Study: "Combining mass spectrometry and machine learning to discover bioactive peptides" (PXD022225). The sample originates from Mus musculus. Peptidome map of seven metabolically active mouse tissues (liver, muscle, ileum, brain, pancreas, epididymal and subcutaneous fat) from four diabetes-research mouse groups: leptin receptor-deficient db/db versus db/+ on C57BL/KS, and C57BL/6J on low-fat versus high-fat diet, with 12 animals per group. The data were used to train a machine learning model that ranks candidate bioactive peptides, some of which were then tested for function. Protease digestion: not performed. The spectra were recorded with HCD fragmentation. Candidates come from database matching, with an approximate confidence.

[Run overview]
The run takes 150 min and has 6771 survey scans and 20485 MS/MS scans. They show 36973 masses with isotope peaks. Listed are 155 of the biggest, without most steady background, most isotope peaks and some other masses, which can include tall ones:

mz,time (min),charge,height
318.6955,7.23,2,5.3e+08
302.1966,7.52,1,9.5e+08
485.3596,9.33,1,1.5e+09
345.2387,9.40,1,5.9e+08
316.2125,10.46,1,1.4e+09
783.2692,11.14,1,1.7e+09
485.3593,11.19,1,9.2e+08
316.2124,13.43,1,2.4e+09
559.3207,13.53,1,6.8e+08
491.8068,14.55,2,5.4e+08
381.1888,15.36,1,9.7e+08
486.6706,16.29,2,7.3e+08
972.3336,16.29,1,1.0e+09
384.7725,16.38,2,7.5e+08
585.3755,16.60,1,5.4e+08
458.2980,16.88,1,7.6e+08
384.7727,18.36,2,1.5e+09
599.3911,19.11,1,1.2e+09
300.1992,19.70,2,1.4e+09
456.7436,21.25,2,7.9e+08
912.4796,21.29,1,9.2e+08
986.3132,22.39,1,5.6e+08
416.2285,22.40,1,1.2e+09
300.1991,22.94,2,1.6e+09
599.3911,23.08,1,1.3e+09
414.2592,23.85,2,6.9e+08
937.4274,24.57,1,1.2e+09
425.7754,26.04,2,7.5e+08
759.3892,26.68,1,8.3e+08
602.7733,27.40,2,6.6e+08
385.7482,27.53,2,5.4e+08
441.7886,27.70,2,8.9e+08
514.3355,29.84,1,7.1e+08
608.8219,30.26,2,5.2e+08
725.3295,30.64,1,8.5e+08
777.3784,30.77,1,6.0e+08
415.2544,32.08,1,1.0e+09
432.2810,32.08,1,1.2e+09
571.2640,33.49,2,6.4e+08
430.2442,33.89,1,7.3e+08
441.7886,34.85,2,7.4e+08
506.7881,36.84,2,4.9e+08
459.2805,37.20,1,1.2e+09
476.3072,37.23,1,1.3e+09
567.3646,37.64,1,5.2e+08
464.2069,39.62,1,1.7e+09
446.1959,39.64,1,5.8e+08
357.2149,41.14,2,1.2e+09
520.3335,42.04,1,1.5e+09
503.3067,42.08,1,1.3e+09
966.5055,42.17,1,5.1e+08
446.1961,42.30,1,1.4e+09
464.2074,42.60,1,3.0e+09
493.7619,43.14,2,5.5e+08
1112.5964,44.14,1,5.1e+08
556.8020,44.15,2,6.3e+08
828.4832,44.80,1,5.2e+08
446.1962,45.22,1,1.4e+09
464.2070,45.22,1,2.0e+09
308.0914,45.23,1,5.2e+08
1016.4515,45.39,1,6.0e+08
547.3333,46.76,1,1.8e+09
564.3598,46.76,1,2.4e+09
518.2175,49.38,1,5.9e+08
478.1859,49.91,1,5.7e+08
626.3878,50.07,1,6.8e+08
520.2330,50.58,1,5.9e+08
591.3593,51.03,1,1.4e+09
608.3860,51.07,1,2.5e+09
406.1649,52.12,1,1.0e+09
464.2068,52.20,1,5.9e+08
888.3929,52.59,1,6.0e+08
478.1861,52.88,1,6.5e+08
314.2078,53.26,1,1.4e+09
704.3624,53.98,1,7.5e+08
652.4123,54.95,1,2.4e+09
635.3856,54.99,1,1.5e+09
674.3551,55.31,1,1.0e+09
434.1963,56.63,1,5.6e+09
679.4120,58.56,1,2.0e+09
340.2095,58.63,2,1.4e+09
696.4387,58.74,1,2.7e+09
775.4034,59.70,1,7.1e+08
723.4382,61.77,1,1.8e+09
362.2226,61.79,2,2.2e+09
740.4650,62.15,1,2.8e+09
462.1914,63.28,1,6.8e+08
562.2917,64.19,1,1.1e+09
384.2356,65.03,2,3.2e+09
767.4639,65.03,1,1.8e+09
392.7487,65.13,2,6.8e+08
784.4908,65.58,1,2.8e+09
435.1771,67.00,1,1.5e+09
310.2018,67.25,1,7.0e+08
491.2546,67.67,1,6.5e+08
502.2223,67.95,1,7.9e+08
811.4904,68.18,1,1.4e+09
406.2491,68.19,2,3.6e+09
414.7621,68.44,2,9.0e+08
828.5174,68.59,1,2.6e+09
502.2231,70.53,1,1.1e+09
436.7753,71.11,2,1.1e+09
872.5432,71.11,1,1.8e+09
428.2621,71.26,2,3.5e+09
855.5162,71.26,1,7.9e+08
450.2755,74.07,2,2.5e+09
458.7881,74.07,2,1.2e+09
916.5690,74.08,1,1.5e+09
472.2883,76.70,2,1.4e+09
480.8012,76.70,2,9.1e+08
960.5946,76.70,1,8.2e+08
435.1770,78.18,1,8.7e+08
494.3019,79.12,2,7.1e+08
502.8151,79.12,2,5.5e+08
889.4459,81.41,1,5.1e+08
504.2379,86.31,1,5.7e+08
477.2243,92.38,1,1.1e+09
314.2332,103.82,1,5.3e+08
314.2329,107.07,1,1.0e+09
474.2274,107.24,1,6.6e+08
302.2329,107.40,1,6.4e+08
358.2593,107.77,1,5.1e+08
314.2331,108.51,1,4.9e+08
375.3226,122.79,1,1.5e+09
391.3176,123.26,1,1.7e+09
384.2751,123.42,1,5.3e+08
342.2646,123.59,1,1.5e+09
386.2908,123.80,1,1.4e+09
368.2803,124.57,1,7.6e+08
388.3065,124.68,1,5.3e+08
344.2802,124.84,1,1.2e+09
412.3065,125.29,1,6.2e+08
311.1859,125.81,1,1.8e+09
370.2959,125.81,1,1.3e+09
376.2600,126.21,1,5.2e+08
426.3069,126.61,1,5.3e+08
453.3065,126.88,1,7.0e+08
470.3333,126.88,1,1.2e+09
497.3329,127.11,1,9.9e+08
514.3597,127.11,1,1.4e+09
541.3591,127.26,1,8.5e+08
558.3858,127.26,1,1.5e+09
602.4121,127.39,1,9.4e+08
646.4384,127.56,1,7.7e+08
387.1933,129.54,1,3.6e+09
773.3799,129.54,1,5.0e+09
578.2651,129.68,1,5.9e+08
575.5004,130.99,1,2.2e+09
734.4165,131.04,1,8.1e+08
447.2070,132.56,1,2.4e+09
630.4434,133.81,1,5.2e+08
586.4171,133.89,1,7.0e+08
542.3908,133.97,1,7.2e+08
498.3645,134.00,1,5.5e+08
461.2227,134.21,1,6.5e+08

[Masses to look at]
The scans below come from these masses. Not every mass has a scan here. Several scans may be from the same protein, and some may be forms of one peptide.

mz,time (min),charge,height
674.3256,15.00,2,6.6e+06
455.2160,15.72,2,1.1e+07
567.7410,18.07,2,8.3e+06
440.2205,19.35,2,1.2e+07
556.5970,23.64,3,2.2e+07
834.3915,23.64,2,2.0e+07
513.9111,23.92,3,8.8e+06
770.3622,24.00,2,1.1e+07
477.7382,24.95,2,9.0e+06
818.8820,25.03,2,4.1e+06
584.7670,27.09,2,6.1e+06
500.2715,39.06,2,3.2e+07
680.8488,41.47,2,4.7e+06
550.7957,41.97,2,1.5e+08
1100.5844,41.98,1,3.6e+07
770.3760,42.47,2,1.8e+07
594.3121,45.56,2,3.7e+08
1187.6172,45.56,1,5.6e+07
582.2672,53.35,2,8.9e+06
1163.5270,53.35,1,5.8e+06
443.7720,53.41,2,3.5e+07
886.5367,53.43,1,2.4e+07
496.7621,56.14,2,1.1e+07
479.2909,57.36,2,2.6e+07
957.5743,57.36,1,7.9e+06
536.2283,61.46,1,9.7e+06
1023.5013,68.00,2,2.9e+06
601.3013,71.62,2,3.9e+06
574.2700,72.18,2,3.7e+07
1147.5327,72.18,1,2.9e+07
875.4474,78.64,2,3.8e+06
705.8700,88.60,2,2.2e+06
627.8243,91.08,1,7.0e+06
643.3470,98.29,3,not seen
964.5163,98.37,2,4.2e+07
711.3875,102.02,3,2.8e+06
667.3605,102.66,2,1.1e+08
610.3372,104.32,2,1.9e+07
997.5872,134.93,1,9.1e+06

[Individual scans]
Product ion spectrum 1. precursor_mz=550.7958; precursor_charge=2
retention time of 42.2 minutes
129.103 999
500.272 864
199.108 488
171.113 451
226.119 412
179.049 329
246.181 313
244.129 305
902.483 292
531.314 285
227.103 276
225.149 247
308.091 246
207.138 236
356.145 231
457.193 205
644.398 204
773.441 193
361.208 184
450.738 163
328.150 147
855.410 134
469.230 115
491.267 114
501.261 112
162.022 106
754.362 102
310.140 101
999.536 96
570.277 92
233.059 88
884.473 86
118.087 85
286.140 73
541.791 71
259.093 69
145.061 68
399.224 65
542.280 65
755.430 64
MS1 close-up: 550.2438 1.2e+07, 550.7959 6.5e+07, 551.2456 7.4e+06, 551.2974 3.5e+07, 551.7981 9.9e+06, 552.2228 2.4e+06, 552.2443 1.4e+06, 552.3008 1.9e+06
Assignments: y1 118.087 | y2 246.181 | y3 361.208 | y5 531.314 | y6 644.398 | y7 773.441 | y8 902.483 | y9 999.536 | y9(2+) 500.272 | b2 199.108 | b3 328.150 | b4 457.193 | b5 570.277 | b8 855.410 | y7-H2O 755.430 | y8-H2O 884.473 | y9-H2O(2+) 491.267 | b3-H2O 310.140 | a2 171.113 | prec-H2O(2+) 541.791 | prec-NH3(2+) 542.280 | int. PE 227.103 | int. DK 244.129 | int. EE 259.093 | int. GLD 286.140 | int. PEE 356.145 | int. LGLD 399.224 | int. PEEL 469.230
Ranking:
* TPEELGLDKV (99%)
From: Cytochrome c oxidase subunit 5A, mitochondrial (Cox5a, P12787)

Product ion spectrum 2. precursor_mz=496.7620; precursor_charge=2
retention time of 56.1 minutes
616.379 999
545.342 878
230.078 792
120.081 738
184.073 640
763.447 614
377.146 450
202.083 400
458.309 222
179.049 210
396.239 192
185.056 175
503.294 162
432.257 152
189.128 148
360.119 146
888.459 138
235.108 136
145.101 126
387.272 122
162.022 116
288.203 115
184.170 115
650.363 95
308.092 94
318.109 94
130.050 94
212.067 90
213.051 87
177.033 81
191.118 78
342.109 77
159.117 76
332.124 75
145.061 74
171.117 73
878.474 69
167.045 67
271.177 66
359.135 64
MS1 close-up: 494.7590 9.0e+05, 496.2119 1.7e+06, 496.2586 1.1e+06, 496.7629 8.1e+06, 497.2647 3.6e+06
Assignments: y2 288.203 | y3 387.272 | y4 458.309 | y5 545.342 | y6 616.379 | y7 763.447 | y8 878.474 | b2 230.078 | b3 377.146 | y2-NH3 271.177 | b2-H2O 212.067 | b2-NH3 213.051 | b3-H2O 359.135 | b3-NH3 360.119 | a2 202.083 | imm F 120.081
Ranking:
* NDFASAVRI (99%)
From: Cytochrome c oxidase subunit 5A, mitochondrial (Cox5a, P12787)

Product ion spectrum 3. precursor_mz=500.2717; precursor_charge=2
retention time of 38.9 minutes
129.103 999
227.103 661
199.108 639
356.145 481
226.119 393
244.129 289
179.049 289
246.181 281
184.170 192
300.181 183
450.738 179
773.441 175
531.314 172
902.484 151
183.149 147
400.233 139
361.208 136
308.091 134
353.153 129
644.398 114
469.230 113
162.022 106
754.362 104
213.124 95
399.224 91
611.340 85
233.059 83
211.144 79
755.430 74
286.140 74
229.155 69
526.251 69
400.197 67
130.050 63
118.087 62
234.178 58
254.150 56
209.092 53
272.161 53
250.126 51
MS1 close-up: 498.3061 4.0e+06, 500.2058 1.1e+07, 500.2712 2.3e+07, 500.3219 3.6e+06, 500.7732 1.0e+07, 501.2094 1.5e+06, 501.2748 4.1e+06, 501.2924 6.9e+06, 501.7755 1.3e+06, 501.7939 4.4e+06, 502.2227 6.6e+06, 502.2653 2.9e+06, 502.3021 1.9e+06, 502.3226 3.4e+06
Against scan 1, this peptide measures about 101.05 Da lighter. Recurring here: scan 1's y1, y2, y3, y5, y6, y7 and y8. Moved by the same mass: that scan's b3 to 227.103 (b2 here), b4 to 356.145 (b3 here), b5 to 469.230 (b4 here), b8 to 754.362 (b7 here).
Assignments: y1 118.087 | y2 246.181 | y3 361.208 | y5 531.314 | y6 644.398 | y7 773.441 | y8 902.484 | b2 227.103 | b3 356.145 | b4 469.230 | b5 526.251 | b7 754.362 | y2-NH3 229.155 | y7-H2O 755.430 | b2-H2O 209.092 | a2 199.108 | int. DK 244.129 | int. GLD 286.140 | int. LGLD 399.224
Ranking:
* PEELGLDKV (99%)
From: Cytochrome c oxidase subunit 5A, mitochondrial (Cox5a, P12787)

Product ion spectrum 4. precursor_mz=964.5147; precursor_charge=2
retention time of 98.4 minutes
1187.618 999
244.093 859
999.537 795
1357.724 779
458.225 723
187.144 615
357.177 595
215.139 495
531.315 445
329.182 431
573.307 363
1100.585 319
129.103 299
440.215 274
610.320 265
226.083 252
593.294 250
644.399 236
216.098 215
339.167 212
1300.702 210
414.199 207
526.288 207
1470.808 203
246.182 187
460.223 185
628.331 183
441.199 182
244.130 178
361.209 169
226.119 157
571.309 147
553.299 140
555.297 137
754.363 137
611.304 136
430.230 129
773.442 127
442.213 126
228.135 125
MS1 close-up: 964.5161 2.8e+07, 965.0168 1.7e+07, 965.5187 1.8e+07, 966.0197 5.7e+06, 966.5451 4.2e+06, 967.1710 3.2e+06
Compared with scan 1, the neutral mass is about 827.44 Da heavier. Shared peaks include that scan's y2, y3, y5, y6, y7 and y9.
Assignments: y2 246.182 | y3 361.209 | y5 531.315 | y6 644.399 | y7 773.442 | y9 999.537 | y10 1100.585 | y11 1187.618 | y12 1300.702 | y13 1357.724 | y14 1470.808 | b2 215.139 | b3 329.182 | b4 458.225 | b5 571.309 | b6 628.331 | b4-H2O 440.215 | b4-NH3 441.199 | b5-H2O 553.299 | b6-H2O 610.320 | b6-NH3 611.304 | a2 187.144 | a4 430.230 | int. NE-CO 216.098 | int. NE-H2O 226.083 | int. LN 228.135 | int. NE 244.093 | int. DK 244.130 | int. LNE-H2O 339.167 | int. LNE 357.177 | int. NELG 414.199
Ranking:
* TLNELGISTPEELGLDKV (99%)
From: Cytochrome c oxidase subunit 5A, mitochondrial (Cox5a, P12787)

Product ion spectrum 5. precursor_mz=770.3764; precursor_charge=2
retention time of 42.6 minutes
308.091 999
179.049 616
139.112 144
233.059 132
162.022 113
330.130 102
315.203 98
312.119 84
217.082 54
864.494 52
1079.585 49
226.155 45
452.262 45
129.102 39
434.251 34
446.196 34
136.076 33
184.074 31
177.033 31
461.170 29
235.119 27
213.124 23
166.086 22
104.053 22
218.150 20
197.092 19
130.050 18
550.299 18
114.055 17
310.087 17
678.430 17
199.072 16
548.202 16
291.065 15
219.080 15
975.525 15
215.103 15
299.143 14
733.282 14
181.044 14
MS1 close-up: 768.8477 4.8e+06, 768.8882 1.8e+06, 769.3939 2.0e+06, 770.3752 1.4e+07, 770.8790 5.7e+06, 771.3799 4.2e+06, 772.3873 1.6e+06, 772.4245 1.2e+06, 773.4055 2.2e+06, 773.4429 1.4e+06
Assignments: y2 218.150 | y3 315.203 | y4 452.262 | y6 678.430 | y8 864.494 | y10 1079.585 | b1 114.055 | b2 215.103 | b3 330.130 | b4 461.170 | b5 548.202 | b7 733.282 | y4-H2O 434.251 | y9-NH3 975.525 | b2-H2O 197.092 | b3-H2O 312.119 | imm M 104.053
Ranking:
* (ac)-ATDMSQGELIHPKA (99%)
From: Heterochromatin protein 1-binding protein 3 (Hp1bp3, Q3TEA8)

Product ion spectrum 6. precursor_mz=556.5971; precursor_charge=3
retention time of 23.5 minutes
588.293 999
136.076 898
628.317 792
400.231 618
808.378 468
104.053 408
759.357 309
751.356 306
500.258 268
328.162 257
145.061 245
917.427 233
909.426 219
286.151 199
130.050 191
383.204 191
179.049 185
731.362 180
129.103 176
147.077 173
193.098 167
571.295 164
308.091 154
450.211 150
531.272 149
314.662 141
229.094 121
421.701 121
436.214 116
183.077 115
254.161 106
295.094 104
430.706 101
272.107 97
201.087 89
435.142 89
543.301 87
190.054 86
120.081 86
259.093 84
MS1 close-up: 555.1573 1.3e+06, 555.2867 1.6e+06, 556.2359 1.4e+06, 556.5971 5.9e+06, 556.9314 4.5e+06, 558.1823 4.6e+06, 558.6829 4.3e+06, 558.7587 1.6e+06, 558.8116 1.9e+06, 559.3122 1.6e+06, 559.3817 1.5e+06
Assignments: y1 147.077 | y3 400.231 | y4 531.272 | y5 588.293 | y6 751.356 | y7 808.378 | y8 909.426 | b5 500.258 | b6 571.295 | b6(2+) 286.151 | b7 628.317 | b7(2+) 314.662 | b8 759.357 | b9(2+) 430.706 | b10 917.427 | y1-NH3 130.050 | y3-NH3 383.204 | b9-H2O(2+) 421.701 | b10-H2O(2+) 450.211 | a6 543.301 | a8 731.362 | int. PR 254.161 | imm M 104.053 | imm Y 136.076
Ranking:
* RGASQAGMTGYGMPRQ (99%)
From: Transgelin-2 (Tagln2, Q9WVA4)

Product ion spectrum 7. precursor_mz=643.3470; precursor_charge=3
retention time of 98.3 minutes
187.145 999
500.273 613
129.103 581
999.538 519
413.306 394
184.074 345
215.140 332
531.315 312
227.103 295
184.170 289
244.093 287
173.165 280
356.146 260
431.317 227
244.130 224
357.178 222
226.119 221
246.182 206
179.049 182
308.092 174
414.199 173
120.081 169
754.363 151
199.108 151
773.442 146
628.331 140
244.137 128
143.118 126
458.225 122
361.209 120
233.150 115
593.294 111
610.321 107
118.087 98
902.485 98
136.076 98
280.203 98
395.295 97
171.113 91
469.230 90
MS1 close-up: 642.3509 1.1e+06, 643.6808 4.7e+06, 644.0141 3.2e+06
The same neutral mass as scan 4, at another charge and at about the same time. Shared peaks include scan 4's b2, b4, b6, y2, y3, y5, y7 and y9.
Assignments: y1 118.087 | y2 246.182 | y3 361.209 | y5 531.315 | y7 773.442 | y8 902.485 | y9 999.538 | y9(2+) 500.273 | b2 215.140 | b4 458.225 | b6 628.331 | b6-H2O 610.321 | a2 187.145 | int. LG-CO 143.118 | int. LG 171.113 | int. TP 199.108 | int. PE 227.103 | int. NE 244.093 | int. DK 244.130 | int. PEE 356.146 | int. LNE 357.178 | int. NELG 414.199 | int. PEEL 469.230
Ranking:
* TLNELGISTPEELGLDKV (99%)
From: Cytochrome c oxidase subunit 5A, mitochondrial (Cox5a, P12787)

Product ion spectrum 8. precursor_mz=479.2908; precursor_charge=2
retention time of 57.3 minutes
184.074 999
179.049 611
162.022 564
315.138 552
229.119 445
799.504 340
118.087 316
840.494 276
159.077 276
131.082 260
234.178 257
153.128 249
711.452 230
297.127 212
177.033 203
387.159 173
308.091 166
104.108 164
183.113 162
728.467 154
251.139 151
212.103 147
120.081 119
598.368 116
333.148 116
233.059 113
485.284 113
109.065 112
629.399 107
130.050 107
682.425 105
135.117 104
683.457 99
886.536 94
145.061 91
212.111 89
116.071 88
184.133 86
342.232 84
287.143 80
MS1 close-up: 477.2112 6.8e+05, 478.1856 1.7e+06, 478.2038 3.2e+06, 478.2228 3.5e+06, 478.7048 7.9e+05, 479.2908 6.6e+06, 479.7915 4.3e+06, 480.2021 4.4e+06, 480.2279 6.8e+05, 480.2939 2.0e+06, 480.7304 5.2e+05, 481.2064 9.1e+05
Assignments: y1 118.087 | y5 629.399 | y6 728.467 | y7 799.504 | y8 886.536 | b2 159.077 | b5 485.284 | b6 598.368 | b7 711.452 | b8 840.494 | y2-H2O 229.119 | b3-H2O 212.103 | a2 131.082 | a7 683.457
Ranking:
* ASAVRILEV (99%)
From: Cytochrome c oxidase subunit 5A, mitochondrial (Cox5a, P12787)

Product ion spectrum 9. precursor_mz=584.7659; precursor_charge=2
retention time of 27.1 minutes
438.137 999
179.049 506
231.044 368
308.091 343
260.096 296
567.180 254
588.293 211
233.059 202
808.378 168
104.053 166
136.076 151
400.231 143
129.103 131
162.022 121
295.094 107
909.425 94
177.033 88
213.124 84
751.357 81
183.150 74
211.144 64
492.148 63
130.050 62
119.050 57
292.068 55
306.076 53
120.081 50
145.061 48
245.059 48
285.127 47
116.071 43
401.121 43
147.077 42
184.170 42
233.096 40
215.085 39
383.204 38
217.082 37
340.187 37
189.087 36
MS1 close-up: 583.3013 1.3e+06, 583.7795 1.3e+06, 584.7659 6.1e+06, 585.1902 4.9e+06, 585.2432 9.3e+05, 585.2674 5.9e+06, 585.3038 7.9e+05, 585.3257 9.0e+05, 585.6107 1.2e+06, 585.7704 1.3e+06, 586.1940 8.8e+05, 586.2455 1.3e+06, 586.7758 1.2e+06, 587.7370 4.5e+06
Compared with scan 6, the neutral mass is about 499.25 Da lighter. Recurring here: scan 6's y1, y3, y5, y6, y7 and y8.
Assignments: y1 147.077 | y3 400.231 | y5 588.293 | y6 751.357 | y7 808.378 | y8 909.425 | y1-NH3 130.050 | y3-NH3 383.204 | imm M 104.053 | imm Y 136.076
Ranking:
* AGMTGYGMPRQ (99%)
From: Transgelin-2 (Tagln2, Q9WVA4) (or a close relative)

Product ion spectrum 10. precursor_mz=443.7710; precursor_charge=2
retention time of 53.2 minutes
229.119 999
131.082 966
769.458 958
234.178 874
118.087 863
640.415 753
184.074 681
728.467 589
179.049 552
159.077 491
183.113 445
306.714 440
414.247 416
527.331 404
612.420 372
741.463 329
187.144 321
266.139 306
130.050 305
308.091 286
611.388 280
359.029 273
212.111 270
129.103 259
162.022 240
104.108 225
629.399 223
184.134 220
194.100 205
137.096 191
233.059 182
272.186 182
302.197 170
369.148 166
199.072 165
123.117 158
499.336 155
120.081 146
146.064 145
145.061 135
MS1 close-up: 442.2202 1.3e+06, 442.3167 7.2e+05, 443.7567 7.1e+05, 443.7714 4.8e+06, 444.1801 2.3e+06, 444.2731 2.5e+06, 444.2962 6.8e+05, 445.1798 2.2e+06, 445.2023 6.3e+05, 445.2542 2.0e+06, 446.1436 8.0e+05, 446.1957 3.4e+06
Relative to scan 8, this peptide measures about 71.04 Da lighter. Recurring here: scan 8's y1, y5 and y6. Moved by the same mass: that scan's b5 to 414.247 (b4 here), b6 to 527.331 (b5 here), b7 to 640.415 (b6 here), b8 to 769.458 (b7 here).
Assignments: y1 118.087 | y5 629.399 | y6 728.467 | b2 159.077 | b4 414.247 | b5 527.331 | b6 640.415 | b7 769.458 | y2-H2O 229.119 | y5-H2O 611.388 | a2 131.082 | a5 499.336 | a6 612.420 | a7 741.463
Ranking:
* SAVRILEV (99%)
From: Cytochrome c oxidase subunit 5A, mitochondrial (Cox5a, P12787)

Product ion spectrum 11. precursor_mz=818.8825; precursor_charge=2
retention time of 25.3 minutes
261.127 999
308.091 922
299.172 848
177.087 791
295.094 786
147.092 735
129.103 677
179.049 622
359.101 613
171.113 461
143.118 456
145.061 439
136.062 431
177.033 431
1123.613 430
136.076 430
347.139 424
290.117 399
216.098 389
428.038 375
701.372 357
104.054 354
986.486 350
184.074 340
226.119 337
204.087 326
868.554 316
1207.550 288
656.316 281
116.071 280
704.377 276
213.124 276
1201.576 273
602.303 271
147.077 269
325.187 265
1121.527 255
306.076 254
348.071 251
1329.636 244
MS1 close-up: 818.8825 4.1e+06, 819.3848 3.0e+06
Assignments: y2 177.087 | y13 1207.550 | b2 171.113 | b3 299.172 | b10 986.486 | b12 1201.576 | b14 1329.636 | y3-H2O 290.117 | y4-H2O 347.139 | b14-H2O(2+) 656.316 | a2 143.118 | int. GAS 216.098 | imm M 104.054
Ranking:
* GLQMGTNRGASQAGMTG (90%)
From: Transgelin-2 (Tagln2, Q9WVA4)

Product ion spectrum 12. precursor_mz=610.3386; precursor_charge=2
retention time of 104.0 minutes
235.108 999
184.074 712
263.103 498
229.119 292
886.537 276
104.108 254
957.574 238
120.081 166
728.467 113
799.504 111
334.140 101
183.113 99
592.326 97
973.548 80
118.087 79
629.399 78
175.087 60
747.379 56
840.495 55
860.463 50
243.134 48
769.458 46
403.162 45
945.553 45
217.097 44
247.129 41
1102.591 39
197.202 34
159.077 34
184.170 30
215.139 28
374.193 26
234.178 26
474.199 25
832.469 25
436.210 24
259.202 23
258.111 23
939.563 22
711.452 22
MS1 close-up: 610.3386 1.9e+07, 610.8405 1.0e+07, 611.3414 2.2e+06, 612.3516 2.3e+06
Against scan 8, the neutral mass is about 262.10 Da heavier. Shared peaks include that scan's y1, y5, y6, y7 and y8. Moved by the same mass: that scan's b5 to 747.379 (b7 here), b6 to 860.463 (b8 here), b7 to 973.548 (b9 here), b8 to 1102.591 (b10 here).
Assignments: y1 118.087 | y2 247.129 | y5 629.399 | y6 728.467 | y7 799.504 | y8 886.537 | y9 957.574 | b2 263.103 | b3 334.140 | b7 747.379 | b7(2+) 374.193 | b8 860.463 | b9 973.548 | b10 1102.591 | y2-H2O 229.119 | y9-H2O 939.563 | b4-H2O 403.162 | b5-H2O 474.199 | a2 235.108 | a8 832.469 | a9 945.553 | int. AS 159.077 | int. LE-CO 215.139 | int. LE 243.134 | imm F 120.081
Ranking:
* DFASAVRILEV (99%)
From: Cytochrome c oxidase subunit 5A, mitochondrial (Cox5a, P12787)

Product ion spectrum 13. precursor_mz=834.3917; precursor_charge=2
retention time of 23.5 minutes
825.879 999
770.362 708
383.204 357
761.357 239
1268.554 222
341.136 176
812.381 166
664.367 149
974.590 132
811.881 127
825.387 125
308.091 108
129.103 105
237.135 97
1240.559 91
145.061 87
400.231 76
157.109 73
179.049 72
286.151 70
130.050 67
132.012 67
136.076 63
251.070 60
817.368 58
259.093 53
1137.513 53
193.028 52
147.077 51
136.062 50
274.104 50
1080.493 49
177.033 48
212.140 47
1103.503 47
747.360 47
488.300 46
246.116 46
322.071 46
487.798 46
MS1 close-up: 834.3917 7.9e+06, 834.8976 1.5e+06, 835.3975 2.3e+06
Assignments: y1 147.077 | y3 400.231 | b11 1080.493 | b12 1137.513 | b13 1268.554 | b15(2+) 761.357 | y1-NH3 130.050 | y2-NH3 286.151 | y3-NH3 383.204 | a13 1240.559 | prec-H2O(2+) 825.387 | prec-NH3(2+) 825.879 | imm Y 136.076
Ranking:
* RGASQAGMTGYGMPRQ (90%)
From: Transgelin-2 (Tagln2, Q9WVA4)

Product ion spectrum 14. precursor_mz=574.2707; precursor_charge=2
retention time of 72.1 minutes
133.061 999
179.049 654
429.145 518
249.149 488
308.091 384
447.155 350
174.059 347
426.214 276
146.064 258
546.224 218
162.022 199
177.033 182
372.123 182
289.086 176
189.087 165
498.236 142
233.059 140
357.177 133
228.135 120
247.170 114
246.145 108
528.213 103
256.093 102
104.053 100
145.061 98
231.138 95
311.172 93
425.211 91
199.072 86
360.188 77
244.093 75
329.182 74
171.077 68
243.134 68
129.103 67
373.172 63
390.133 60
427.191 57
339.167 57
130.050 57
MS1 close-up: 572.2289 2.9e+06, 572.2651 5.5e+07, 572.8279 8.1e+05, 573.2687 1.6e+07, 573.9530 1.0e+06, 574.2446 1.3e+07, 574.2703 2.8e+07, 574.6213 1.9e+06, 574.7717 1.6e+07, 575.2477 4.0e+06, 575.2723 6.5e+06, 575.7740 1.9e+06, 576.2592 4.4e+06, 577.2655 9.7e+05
Assignments: y1 133.061 | y2 246.145 | y4 360.188 | b1 174.059 | b2 289.086 | b3 390.133 | b4 447.155 | b5 546.224 | y2-H2O 228.135 | b3-H2O 372.123 | b4-H2O 429.145 | b5-H2O 528.213 | a1 146.064 | int. IE 243.134 | int. EGG 244.093 | int. IEGG 357.177 | int. DTGV 373.172 | imm M 104.053
Ranking:
* (ac)-MDTGVIEGGLN (99%)
From: Poly(rC)-binding protein 2 (Pcbp2, Q61990)

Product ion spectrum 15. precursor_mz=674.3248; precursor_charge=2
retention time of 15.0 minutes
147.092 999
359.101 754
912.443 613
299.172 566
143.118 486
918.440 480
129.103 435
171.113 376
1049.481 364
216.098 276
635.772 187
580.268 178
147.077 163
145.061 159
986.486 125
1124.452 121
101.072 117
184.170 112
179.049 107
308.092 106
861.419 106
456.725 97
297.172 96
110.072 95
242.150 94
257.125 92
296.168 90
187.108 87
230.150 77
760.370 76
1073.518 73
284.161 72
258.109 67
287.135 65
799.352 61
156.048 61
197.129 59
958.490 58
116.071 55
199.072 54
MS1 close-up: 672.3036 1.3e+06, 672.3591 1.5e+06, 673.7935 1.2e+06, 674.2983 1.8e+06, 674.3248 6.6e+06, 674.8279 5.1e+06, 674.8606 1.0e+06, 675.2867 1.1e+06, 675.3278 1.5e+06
Against scan 11, this peptide measures about 289.12 Da lighter. The peaks in common include that scan's b2, b3 and b10. Moved by the same mass: scan 11's y13 to 918.440 (y10 here).
Assignments: y2 147.077 | y8 760.370 | y9 861.419 | y10 918.440 | y11 1049.481 | b2 171.113 | b3 299.172 | b10 986.486 | b11 1073.518 | y3-H2O 257.125 | y3-NH3 258.109 | y12-H2O(2+) 580.268 | a2 143.118 | a10 958.490 | int. GAS 216.098 | int. ASQ 287.135 | imm Q 101.072
Ranking:
* GLQMGTNRGASQAG (99%)
From: Transgelin-2 (Tagln2, Q9WVA4)

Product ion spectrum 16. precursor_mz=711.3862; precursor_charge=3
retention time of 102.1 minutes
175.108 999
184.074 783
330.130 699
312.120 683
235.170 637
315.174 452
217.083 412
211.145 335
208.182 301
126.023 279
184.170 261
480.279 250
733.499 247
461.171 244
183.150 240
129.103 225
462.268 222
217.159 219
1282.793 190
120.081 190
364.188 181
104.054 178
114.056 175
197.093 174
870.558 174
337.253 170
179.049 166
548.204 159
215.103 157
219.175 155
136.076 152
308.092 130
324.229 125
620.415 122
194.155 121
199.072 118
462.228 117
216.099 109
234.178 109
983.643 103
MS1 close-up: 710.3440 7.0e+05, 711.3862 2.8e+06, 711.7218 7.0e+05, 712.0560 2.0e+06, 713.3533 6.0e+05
Compared with scan 5, this peptide measures about 592.40 Da heavier. The peaks in common include scan 5's b1, b2, b3, b4 and b5.
Assignments: y2 175.108 | b1 114.056 | b2 215.103 | b3 330.130 | b4 461.171 | b5 548.204 | b2-H2O 197.093 | b3-H2O 312.120 | int. LPL 324.229 | int. PKALPL 620.415 | imm M 104.054
Ranking:
* (ac)-ATDMSQGELIHPKALPLIVG (90%)
From: Heterochromatin protein 1-binding protein 3 (Hp1bp3, Q3TEA8)

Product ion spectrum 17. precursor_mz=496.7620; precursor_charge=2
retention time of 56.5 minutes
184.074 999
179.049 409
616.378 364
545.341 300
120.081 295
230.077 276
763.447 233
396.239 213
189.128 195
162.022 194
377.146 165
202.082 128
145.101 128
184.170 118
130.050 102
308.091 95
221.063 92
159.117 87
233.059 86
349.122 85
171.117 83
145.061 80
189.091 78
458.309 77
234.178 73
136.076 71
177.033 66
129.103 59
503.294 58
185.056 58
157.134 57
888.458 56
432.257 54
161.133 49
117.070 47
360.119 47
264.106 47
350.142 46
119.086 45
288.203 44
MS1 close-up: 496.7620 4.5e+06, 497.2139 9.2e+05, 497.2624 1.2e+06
The same precursor as scan 2 and at about the same time. The peaks in common include scan 2's b2, b3, y2, y4, y5, y6 and y7.
Assignments: y2 288.203 | y4 458.309 | y5 545.341 | y6 616.378 | y7 763.447 | b2 230.077 | b3 377.146 | b3-NH3 360.119 | a2 202.082 | imm F 120.081
Ranking:
* NDFASAVRI (99%)
From: Cytochrome c oxidase subunit 5A, mitochondrial (Cox5a, P12787)

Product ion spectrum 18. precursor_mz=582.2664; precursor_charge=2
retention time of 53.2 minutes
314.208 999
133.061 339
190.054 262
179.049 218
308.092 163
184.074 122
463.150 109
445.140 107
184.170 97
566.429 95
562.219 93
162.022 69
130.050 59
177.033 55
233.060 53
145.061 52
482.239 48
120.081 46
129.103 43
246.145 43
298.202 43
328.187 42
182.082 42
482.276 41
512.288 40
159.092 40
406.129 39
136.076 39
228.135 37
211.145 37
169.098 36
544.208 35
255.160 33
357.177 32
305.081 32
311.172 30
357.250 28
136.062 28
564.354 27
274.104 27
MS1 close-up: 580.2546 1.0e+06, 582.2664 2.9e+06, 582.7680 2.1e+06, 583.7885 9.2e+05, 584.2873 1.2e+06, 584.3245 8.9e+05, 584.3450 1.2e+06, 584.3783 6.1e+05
Against scan 14, the neutral mass is about 15.99 Da heavier. The peaks in common include scan 14's y1 and y2. Shifted by that mass: scan 14's b1 to 190.054, b2 to 305.081, b3 to 406.129, b4 to 463.150, b5 to 562.219.
Assignments: y1 133.061 | y2 246.145 | b1 190.054 | b2 305.081 | b3 406.129 | b4 463.150 | b5 562.219 | y2-H2O 228.135 | b4-H2O 445.140 | b5-H2O 544.208 | int. DTG 274.104 | int. IEGG 357.177
Ranking:
* (ac)-M(ox)DTGVIEGGLN (99%)
From: Poly(rC)-binding protein 2 (Pcbp2, Q61990)

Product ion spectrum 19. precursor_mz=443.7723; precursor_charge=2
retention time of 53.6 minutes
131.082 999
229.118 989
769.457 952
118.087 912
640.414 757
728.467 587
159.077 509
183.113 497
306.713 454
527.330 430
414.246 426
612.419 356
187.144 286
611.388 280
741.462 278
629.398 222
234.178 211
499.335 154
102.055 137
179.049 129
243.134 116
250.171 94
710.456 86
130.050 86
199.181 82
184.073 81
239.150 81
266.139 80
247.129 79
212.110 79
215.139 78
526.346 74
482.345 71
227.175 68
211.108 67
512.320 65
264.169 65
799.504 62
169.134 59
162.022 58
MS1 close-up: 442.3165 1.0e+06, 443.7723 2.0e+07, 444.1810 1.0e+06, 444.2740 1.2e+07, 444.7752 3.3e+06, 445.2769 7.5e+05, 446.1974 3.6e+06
Same precursor as scan 10 and at about the same time. Recurring here: scan 10's b2, b4, b5, b6, b7, y1, y5 and y6.
Assignments: y1 118.087 | y2 247.129 | y5 629.398 | y6 728.467 | y7 799.504 | b2 159.077 | b4 414.246 | b5 527.330 | b5(2+) 264.169 | b6 640.414 | b7 769.457 | y2-H2O 229.118 | y5-H2O 611.388 | y6-H2O 710.456 | a2 131.082 | a5 499.335 | a6 612.419 | a7 741.462 | int. IL-CO 199.181 | int. LE-CO 215.139 | int. IL 227.175 | int. LE 243.134 | int. VRIL 482.345 | int. RILE 512.320 | imm E 102.055
Ranking:
* SAVRILEV (99%)
From: Cytochrome c oxidase subunit 5A, mitochondrial (Cox5a, P12787)

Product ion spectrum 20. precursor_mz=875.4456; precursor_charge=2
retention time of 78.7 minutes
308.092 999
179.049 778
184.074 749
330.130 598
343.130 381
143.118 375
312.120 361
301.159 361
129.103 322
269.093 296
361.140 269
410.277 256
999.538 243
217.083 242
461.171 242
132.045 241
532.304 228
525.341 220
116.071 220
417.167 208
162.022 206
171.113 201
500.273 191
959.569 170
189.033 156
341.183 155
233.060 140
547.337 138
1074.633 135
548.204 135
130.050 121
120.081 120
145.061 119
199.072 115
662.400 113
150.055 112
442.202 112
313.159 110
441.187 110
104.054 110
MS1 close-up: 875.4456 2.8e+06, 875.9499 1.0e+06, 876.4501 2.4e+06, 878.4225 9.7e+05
Against scan 5, the neutral mass is about 210.14 Da heavier. The peaks in common include scan 5's b3, b4 and b5. Shifted by that mass: scan 5's y3 to 525.341 (y5 here), y4 to 662.400 (y6 here), y8 to 1074.633 (y10 here).
Assignments: y1 116.071 | y5 525.341 | y6 662.400 | y10 1074.633 | b3 330.130 | b4 461.171 | b5 548.204 | y4-H2O 410.277 | b3-H2O 312.120 | imm M 104.054
Ranking:
* (ac)-ATDMSQGELIHPKALP (90%)
From: Heterochromatin protein 1-binding protein 3 (Hp1bp3, Q3TEA8)

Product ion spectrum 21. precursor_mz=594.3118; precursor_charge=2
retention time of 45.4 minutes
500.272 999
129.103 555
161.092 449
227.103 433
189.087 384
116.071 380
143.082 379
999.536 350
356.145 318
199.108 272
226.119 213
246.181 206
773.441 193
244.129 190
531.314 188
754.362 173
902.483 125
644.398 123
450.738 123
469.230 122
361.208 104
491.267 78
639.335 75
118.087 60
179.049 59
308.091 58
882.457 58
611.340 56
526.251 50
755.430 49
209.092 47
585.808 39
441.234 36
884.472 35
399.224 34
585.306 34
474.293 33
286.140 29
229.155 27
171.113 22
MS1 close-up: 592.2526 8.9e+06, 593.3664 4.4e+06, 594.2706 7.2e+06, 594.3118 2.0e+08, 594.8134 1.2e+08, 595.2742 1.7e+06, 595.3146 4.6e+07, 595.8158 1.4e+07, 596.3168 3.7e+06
Relative to scan 1, the neutral mass is about 87.03 Da heavier. Recurring here: that scan's y2, y3, y5, y6, y7, y8, y9 and y9(2+). Moved by the same mass: that scan's b2 to 286.140 (b3 here).
Assignments: y1 118.087 | y2 246.181 | y3 361.208 | y4 474.293 | y5 531.314 | y6 644.398 | y7 773.441 | y8 902.483 | y9 999.536 | y9(2+) 500.272 | b2 189.087 | b3 286.140 | y2-NH3 229.155 | y7-H2O 755.430 | y8-H2O 884.472 | y9-H2O(2+) 491.267 | a2 161.092 | prec-H2O(2+) 585.306 | int. LG 171.113 | int. TP 199.108 | int. PE-H2O 209.092 | int. PE 227.103 | int. DK 244.129 | int. PEE 356.145 | int. LGLD 399.224 | int. PEEL 469.230 | int. PEELG 526.251 | int. PEELGL 639.335 | prec-H2O(2+) M+1 585.808
Ranking:
* STPEELGLDKV (99%)
From: Cytochrome c oxidase subunit 5A, mitochondrial (Cox5a, P12787)

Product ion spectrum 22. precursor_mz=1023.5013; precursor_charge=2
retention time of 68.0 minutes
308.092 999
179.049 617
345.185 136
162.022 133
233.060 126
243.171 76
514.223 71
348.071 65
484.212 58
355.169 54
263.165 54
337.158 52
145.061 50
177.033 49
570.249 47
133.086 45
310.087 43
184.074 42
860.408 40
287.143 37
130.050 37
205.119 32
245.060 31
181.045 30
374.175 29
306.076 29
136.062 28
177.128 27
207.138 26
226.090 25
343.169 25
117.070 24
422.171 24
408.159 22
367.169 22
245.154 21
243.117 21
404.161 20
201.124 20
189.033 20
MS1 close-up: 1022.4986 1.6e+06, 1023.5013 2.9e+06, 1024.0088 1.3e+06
Assignments: y4 422.171 | y4-H2O 404.161
Ranking:
* SDNQLQEGKNVIGLQMGTN (60%)
From: Transgelin-2 (Tagln2, Q9WVA4), if the peptide is right

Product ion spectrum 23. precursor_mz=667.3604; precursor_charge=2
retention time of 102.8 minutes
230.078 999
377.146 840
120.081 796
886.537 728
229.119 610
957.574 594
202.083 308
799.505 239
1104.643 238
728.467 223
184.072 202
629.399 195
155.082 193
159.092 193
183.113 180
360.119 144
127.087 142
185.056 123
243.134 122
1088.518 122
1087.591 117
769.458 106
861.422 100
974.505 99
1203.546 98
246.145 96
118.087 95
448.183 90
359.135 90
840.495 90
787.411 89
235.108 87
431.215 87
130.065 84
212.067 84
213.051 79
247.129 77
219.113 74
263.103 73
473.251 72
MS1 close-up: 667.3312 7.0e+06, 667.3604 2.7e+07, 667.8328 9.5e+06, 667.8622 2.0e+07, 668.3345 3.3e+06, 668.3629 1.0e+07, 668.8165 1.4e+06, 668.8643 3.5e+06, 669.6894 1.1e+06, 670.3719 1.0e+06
Compared with scan 12, this peptide measures about 114.04 Da heavier. Recurring here: that scan's y1, y2, y5, y6, y7, y8 and y9. Shifted by that mass, divided by the ion's charge: scan 12's b2 to 377.146 (b3 here), b3 to 448.183 (b4 here), b7 to 861.422 (b8 here), b7(2+) to 431.215 (b8(2+) here), b8 to 974.505 (b9 here).
Assignments: y1 118.087 | y2 247.129 | y5 629.399 | y6 728.467 | y7 799.505 | y8 886.537 | y9 957.574 | y10 1104.643 | b2 230.078 | b3 377.146 | b4 448.183 | b8 861.422 | b8(2+) 431.215 | b9 974.505 | b10 1087.591 | y2-H2O 229.119 | b2-H2O 212.067 | b2-NH3 213.051 | b3-H2O 359.135 | b3-NH3 360.119 | a2 202.083 | int. FA 219.113 | int. DF-CO 235.108 | int. LE 243.134 | int. DF 263.103 | imm F 120.081
Ranking:
* NDFASAVRILEV (99%)
From: Cytochrome c oxidase subunit 5A, mitochondrial (Cox5a, P12787)

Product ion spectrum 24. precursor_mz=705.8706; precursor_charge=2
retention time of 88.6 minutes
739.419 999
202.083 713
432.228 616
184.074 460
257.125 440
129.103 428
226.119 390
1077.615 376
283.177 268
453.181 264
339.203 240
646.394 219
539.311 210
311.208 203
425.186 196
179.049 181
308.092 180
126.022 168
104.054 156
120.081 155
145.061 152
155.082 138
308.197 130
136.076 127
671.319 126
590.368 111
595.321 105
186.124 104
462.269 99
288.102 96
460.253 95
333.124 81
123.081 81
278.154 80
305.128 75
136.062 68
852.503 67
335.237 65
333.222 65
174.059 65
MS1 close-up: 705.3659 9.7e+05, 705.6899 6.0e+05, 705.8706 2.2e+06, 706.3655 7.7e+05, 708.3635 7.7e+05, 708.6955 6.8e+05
Assignments: -
Ranking: not identified

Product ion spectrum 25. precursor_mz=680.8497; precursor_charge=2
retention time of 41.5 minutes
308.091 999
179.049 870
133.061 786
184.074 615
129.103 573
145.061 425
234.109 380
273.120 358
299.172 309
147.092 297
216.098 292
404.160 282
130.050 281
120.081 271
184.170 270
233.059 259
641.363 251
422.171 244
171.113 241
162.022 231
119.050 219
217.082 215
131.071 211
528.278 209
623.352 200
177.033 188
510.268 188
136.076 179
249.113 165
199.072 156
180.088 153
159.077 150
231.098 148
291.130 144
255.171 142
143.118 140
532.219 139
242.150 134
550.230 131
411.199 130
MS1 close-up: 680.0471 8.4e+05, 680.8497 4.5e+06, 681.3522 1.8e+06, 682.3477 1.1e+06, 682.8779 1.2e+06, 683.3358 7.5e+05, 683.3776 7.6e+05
Assignments: y1 133.061 | y2 234.109 | y3 291.130 | y4 422.171 | y5 550.230 | b5 528.278 | b6 641.363 | y2-H2O 216.098 | y2-NH3 217.082 | y3-H2O 273.120 | y4-H2O 404.160 | y5-H2O 532.219 | b4-H2O 411.199 | b5-H2O 510.268 | b6-H2O 623.352 | a2 159.077 | int. GLQ 299.172
Ranking:
* EGKNVIGLQMGTN (99%)
From: Transgelin-2 (Tagln2, Q9WVA4)

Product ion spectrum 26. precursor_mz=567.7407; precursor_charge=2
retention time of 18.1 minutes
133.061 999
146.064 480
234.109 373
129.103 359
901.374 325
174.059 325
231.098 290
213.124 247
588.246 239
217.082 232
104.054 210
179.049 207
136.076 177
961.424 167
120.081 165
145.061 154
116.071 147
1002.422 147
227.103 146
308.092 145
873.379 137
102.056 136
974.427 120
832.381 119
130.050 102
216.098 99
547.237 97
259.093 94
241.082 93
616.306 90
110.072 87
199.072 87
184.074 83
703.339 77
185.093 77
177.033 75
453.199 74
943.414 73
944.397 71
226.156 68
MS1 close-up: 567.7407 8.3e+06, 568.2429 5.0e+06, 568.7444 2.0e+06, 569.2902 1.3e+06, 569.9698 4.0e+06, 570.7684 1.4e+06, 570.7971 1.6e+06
Assignments: y1 133.061 | y2 234.109 | y5 547.237 | y6 703.339 | y7 832.381 | y8 961.424 | b1 174.059 | b4 588.246 | b7 901.374 | b8 1002.422 | y2-H2O 216.098 | y2-NH3 217.082 | y8-H2O 943.414 | y8-NH3 944.397 | a1 146.064 | a7 873.379 | a8 974.427 | int. PS 185.093 | int. ET 231.098 | int. EE-H2O 241.082 | int. EE 259.093 | imm E 102.056 | imm M 104.054
Ranking:
* (ac)-MEERPSETN (99%)
From: CapZ-interacting protein (Rcsd1, Q3UZA1)

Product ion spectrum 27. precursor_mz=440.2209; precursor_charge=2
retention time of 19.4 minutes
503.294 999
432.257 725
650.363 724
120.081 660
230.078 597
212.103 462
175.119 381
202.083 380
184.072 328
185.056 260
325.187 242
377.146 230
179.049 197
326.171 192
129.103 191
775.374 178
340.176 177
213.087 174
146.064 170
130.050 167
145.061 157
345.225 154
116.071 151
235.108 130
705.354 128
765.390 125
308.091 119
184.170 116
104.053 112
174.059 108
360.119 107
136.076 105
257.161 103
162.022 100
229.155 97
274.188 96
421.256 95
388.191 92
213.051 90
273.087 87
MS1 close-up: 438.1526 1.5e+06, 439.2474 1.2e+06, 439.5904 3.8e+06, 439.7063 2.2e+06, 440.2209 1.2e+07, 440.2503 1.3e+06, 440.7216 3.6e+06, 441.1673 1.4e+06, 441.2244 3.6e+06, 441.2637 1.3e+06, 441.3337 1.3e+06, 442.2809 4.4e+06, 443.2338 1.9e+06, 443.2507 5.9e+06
Against scan 2, this peptide measures about 113.08 Da lighter. Recurring here: that scan's b2 and b3. Shifted by that mass: that scan's y2 to 175.119 (y1 here), y3 to 274.188 (y2 here), y4 to 345.225 (y3 here), y5 to 432.257 (y4 here), y6 to 503.294 (y5 here).
Assignments: y1 175.119 | y2 274.188 | y3 345.225 | y4 432.257 | y5 503.294 | y6 650.363 | y7 765.390 | b2 230.078 | b3 377.146 | y2-NH3 257.161 | b2-NH3 213.051 | b3-NH3 360.119 | a2 202.083 | imm F 120.081
Ranking:
* NDFASAVR (99%)
From: Cytochrome c oxidase subunit 5A, mitochondrial (Cox5a, P12787)

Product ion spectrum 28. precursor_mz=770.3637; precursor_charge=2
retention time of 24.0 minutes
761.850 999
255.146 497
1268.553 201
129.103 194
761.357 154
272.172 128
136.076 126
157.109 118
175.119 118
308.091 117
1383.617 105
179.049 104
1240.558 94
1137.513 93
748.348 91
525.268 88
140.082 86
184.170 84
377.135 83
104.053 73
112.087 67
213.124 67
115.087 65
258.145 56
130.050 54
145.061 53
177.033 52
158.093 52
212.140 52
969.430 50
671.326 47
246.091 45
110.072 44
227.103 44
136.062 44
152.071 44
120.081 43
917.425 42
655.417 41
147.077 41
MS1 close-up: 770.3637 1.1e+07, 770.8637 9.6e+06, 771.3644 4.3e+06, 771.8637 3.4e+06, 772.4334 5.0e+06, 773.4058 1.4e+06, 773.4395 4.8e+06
Compared with scan 13, the neutral mass is about 128.06 Da lighter. Shared peaks include scan 13's b12 and b13. Moved by the same mass: scan 13's y3 to 272.172 (y2 here).
Assignments: y1 175.119 | y2 272.172 | y9 969.430 | y14 1383.617 | b10 917.425 | b12 1137.513 | b13 1268.553 | y1-H2O 157.109 | y1-NH3 158.093 | y2-NH3 255.146 | a13 1240.558 | prec-H2O(2+) 761.357 | prec-NH3(2+) 761.850 | imm M 104.053 | imm R-NH3 112.087 | imm Y 136.076
Ranking:
* RGASQAGMTGYGMPR (90%)
From: Transgelin-2 (Tagln2, Q9WVA4)

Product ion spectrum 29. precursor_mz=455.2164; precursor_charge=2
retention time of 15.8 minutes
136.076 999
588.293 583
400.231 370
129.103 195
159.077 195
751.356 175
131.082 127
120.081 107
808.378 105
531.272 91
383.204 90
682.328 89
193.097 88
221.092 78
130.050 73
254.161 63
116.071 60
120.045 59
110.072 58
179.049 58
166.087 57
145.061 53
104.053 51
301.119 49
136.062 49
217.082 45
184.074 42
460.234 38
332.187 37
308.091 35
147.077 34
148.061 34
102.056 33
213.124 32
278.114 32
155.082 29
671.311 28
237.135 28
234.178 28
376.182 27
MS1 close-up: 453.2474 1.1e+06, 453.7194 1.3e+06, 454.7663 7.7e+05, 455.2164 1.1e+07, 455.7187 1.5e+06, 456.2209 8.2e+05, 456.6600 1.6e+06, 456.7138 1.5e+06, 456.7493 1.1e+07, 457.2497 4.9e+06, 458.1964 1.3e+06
Against scan 9, the neutral mass is about 259.10 Da lighter. Shared peaks include that scan's y1, y3, y5, y6 and y7.
Assignments: y1 147.077 | y3 400.231 | y4 531.272 | y5 588.293 | y6 751.356 | y6(2+) 376.182 | y7 808.378 | b2 159.077 | y1-NH3 130.050 | y3-NH3 383.204 | a2 131.082 | int. GY-CO 193.097 | int. GY 221.092 | int. PR 254.161 | int. GYG 278.114 | imm M 104.053 | imm Y 136.076
Ranking:
* TGYGMPRQ (99%)
From: Transgelin-2 (Tagln2, Q9WVA4) (or a close relative)

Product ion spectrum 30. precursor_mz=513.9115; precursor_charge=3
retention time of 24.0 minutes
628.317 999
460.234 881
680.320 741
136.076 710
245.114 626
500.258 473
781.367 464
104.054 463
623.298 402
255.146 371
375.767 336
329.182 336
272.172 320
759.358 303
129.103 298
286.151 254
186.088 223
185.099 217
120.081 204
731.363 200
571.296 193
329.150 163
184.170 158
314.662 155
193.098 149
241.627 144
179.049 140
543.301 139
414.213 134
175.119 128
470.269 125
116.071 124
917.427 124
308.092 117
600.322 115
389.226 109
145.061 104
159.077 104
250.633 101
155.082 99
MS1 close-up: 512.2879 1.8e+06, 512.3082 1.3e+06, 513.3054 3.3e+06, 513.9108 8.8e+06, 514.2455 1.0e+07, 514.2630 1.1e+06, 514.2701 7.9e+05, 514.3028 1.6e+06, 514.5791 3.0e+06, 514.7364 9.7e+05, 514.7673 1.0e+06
The same neutral mass as scan 28, at another charge and at about the same time. Shared peaks include that scan's b10, y1 and y2.
Assignments: y1 175.119 | y2 272.172 | y4 460.234 | y5 623.298 | y6 680.320 | y7 781.367 | b5 500.258 | b5(2+) 250.633 | b6 571.296 | b6(2+) 286.151 | b7 628.317 | b7(2+) 314.662 | b8 759.358 | b10 917.427 | y2-NH3 255.146 | b5-H2O(2+) 241.627 | a6 543.301 | a7 600.322 | a8 731.363 | int. AS 159.077 | imm M 104.054 | imm Y 136.076
Ranking:
* RGASQAGMTGYGMPR (99%)
From: Transgelin-2 (Tagln2, Q9WVA4)

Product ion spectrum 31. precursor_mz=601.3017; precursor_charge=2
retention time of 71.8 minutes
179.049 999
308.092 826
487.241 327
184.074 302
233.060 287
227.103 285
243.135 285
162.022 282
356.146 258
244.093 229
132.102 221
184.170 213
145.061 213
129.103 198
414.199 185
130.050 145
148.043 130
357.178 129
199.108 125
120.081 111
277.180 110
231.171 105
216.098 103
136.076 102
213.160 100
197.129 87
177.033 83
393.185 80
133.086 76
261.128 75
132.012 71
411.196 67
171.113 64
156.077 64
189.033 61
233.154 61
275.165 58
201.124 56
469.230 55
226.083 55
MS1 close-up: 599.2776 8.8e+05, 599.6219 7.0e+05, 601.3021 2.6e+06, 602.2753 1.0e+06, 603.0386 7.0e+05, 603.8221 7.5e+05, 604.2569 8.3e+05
Assignments: y1 132.102 | y4 487.241 | b2 244.093 | b3 357.178 | b4 414.199 | y2-H2O 243.135 | y4-H2O 469.230 | b2-H2O 226.083 | a2 216.098 | int. PEE 356.146
Ranking:
* NELGISTPEEL (99%)
From: Cytochrome c oxidase subunit 5A, mitochondrial (Cox5a, P12787)

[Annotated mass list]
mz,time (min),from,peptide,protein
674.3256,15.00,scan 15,GLQMGTNRGASQAG,Tagln2
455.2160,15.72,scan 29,TGYGMPRQ,Tagln2 (or a close relative)
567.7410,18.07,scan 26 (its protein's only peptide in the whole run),(ac)-MEERPSETN,Rcsd1 (rests on one peptide)
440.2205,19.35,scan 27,NDFASAVR,Cox5a
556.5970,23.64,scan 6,RGASQAGMTGYGMPRQ,Tagln2
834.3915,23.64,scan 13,RGASQAGMTGYGMPRQ,Tagln2
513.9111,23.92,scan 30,RGASQAGMTGYGMPR,Tagln2
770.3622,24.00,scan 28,RGASQAGMTGYGMPR,Tagln2
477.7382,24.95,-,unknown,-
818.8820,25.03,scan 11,GLQMGTNRGASQAGMTG,Tagln2
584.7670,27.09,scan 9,AGMTGYGMPRQ,Tagln2 (or a close relative)
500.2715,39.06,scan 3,PEELGLDKV,Cox5a
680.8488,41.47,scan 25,EGKNVIGLQMGTN,Tagln2
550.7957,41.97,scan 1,TPEELGLDKV,Cox5a
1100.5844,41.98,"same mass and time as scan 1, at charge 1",TPEELGLDKV,Cox5a
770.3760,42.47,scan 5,(ac)-ATDMSQGELIHPKA,Hp1bp3
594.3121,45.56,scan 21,STPEELGLDKV,Cox5a
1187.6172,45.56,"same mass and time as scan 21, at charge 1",STPEELGLDKV,Cox5a
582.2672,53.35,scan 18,(ac)-M(ox)DTGVIEGGLN,Pcbp2
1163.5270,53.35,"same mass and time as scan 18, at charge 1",(ac)-M(ox)DTGVIEGGLN,Pcbp2
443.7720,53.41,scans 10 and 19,SAVRILEV,Cox5a
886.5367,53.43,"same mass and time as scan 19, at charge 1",SAVRILEV,Cox5a
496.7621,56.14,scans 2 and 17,NDFASAVRI,Cox5a
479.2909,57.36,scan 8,ASAVRILEV,Cox5a
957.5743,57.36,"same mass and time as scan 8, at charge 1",ASAVRILEV,Cox5a
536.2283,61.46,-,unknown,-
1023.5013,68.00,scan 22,SDNQLQEGKNVIGLQMGTN (uncertain),"Tagln2, if the peptide is right"
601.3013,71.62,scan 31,NELGISTPEEL,Cox5a
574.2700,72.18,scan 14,(ac)-MDTGVIEGGLN,Pcbp2
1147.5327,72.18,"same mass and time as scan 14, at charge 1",(ac)-MDTGVIEGGLN,Pcbp2
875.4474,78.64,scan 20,(ac)-ATDMSQGELIHPKALP,Hp1bp3
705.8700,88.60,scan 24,unknown,-
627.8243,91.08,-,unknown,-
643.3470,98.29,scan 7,TLNELGISTPEELGLDKV,Cox5a
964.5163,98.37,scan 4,TLNELGISTPEELGLDKV,Cox5a
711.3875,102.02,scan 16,(ac)-ATDMSQGELIHPKALPLIVG,Hp1bp3
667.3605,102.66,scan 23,NDFASAVRILEV,Cox5a
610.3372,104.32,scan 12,DFASAVRILEV,Cox5a
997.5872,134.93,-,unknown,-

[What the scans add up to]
- Scans 1, 2, 3, 4, 7, 8, 10, 12, 17, 19, 21, 23, 27 and 31: 11 peptides of Cytochrome c oxidase subunit 5A, mitochondrial (Cox5a, P12787). These scans cover residues 96-107 and 129-146 of its 146 residues.
- Scans 5, 16 and 20: 3 peptides of Heterochromatin protein 1-binding protein 3 (Hp1bp3, Q3TEA8). These scans cover residues 2-21 of its 554 residues.
- Scans 6, 9, 11, 13, 15, 25, 28, 29 and 30: 7 peptides of Transgelin-2 (Tagln2, Q9WVA4). These scans cover residues 169-197 of its 199 residues. 2 of the peptides could also come from a close relative. Scan 22 may belong here too.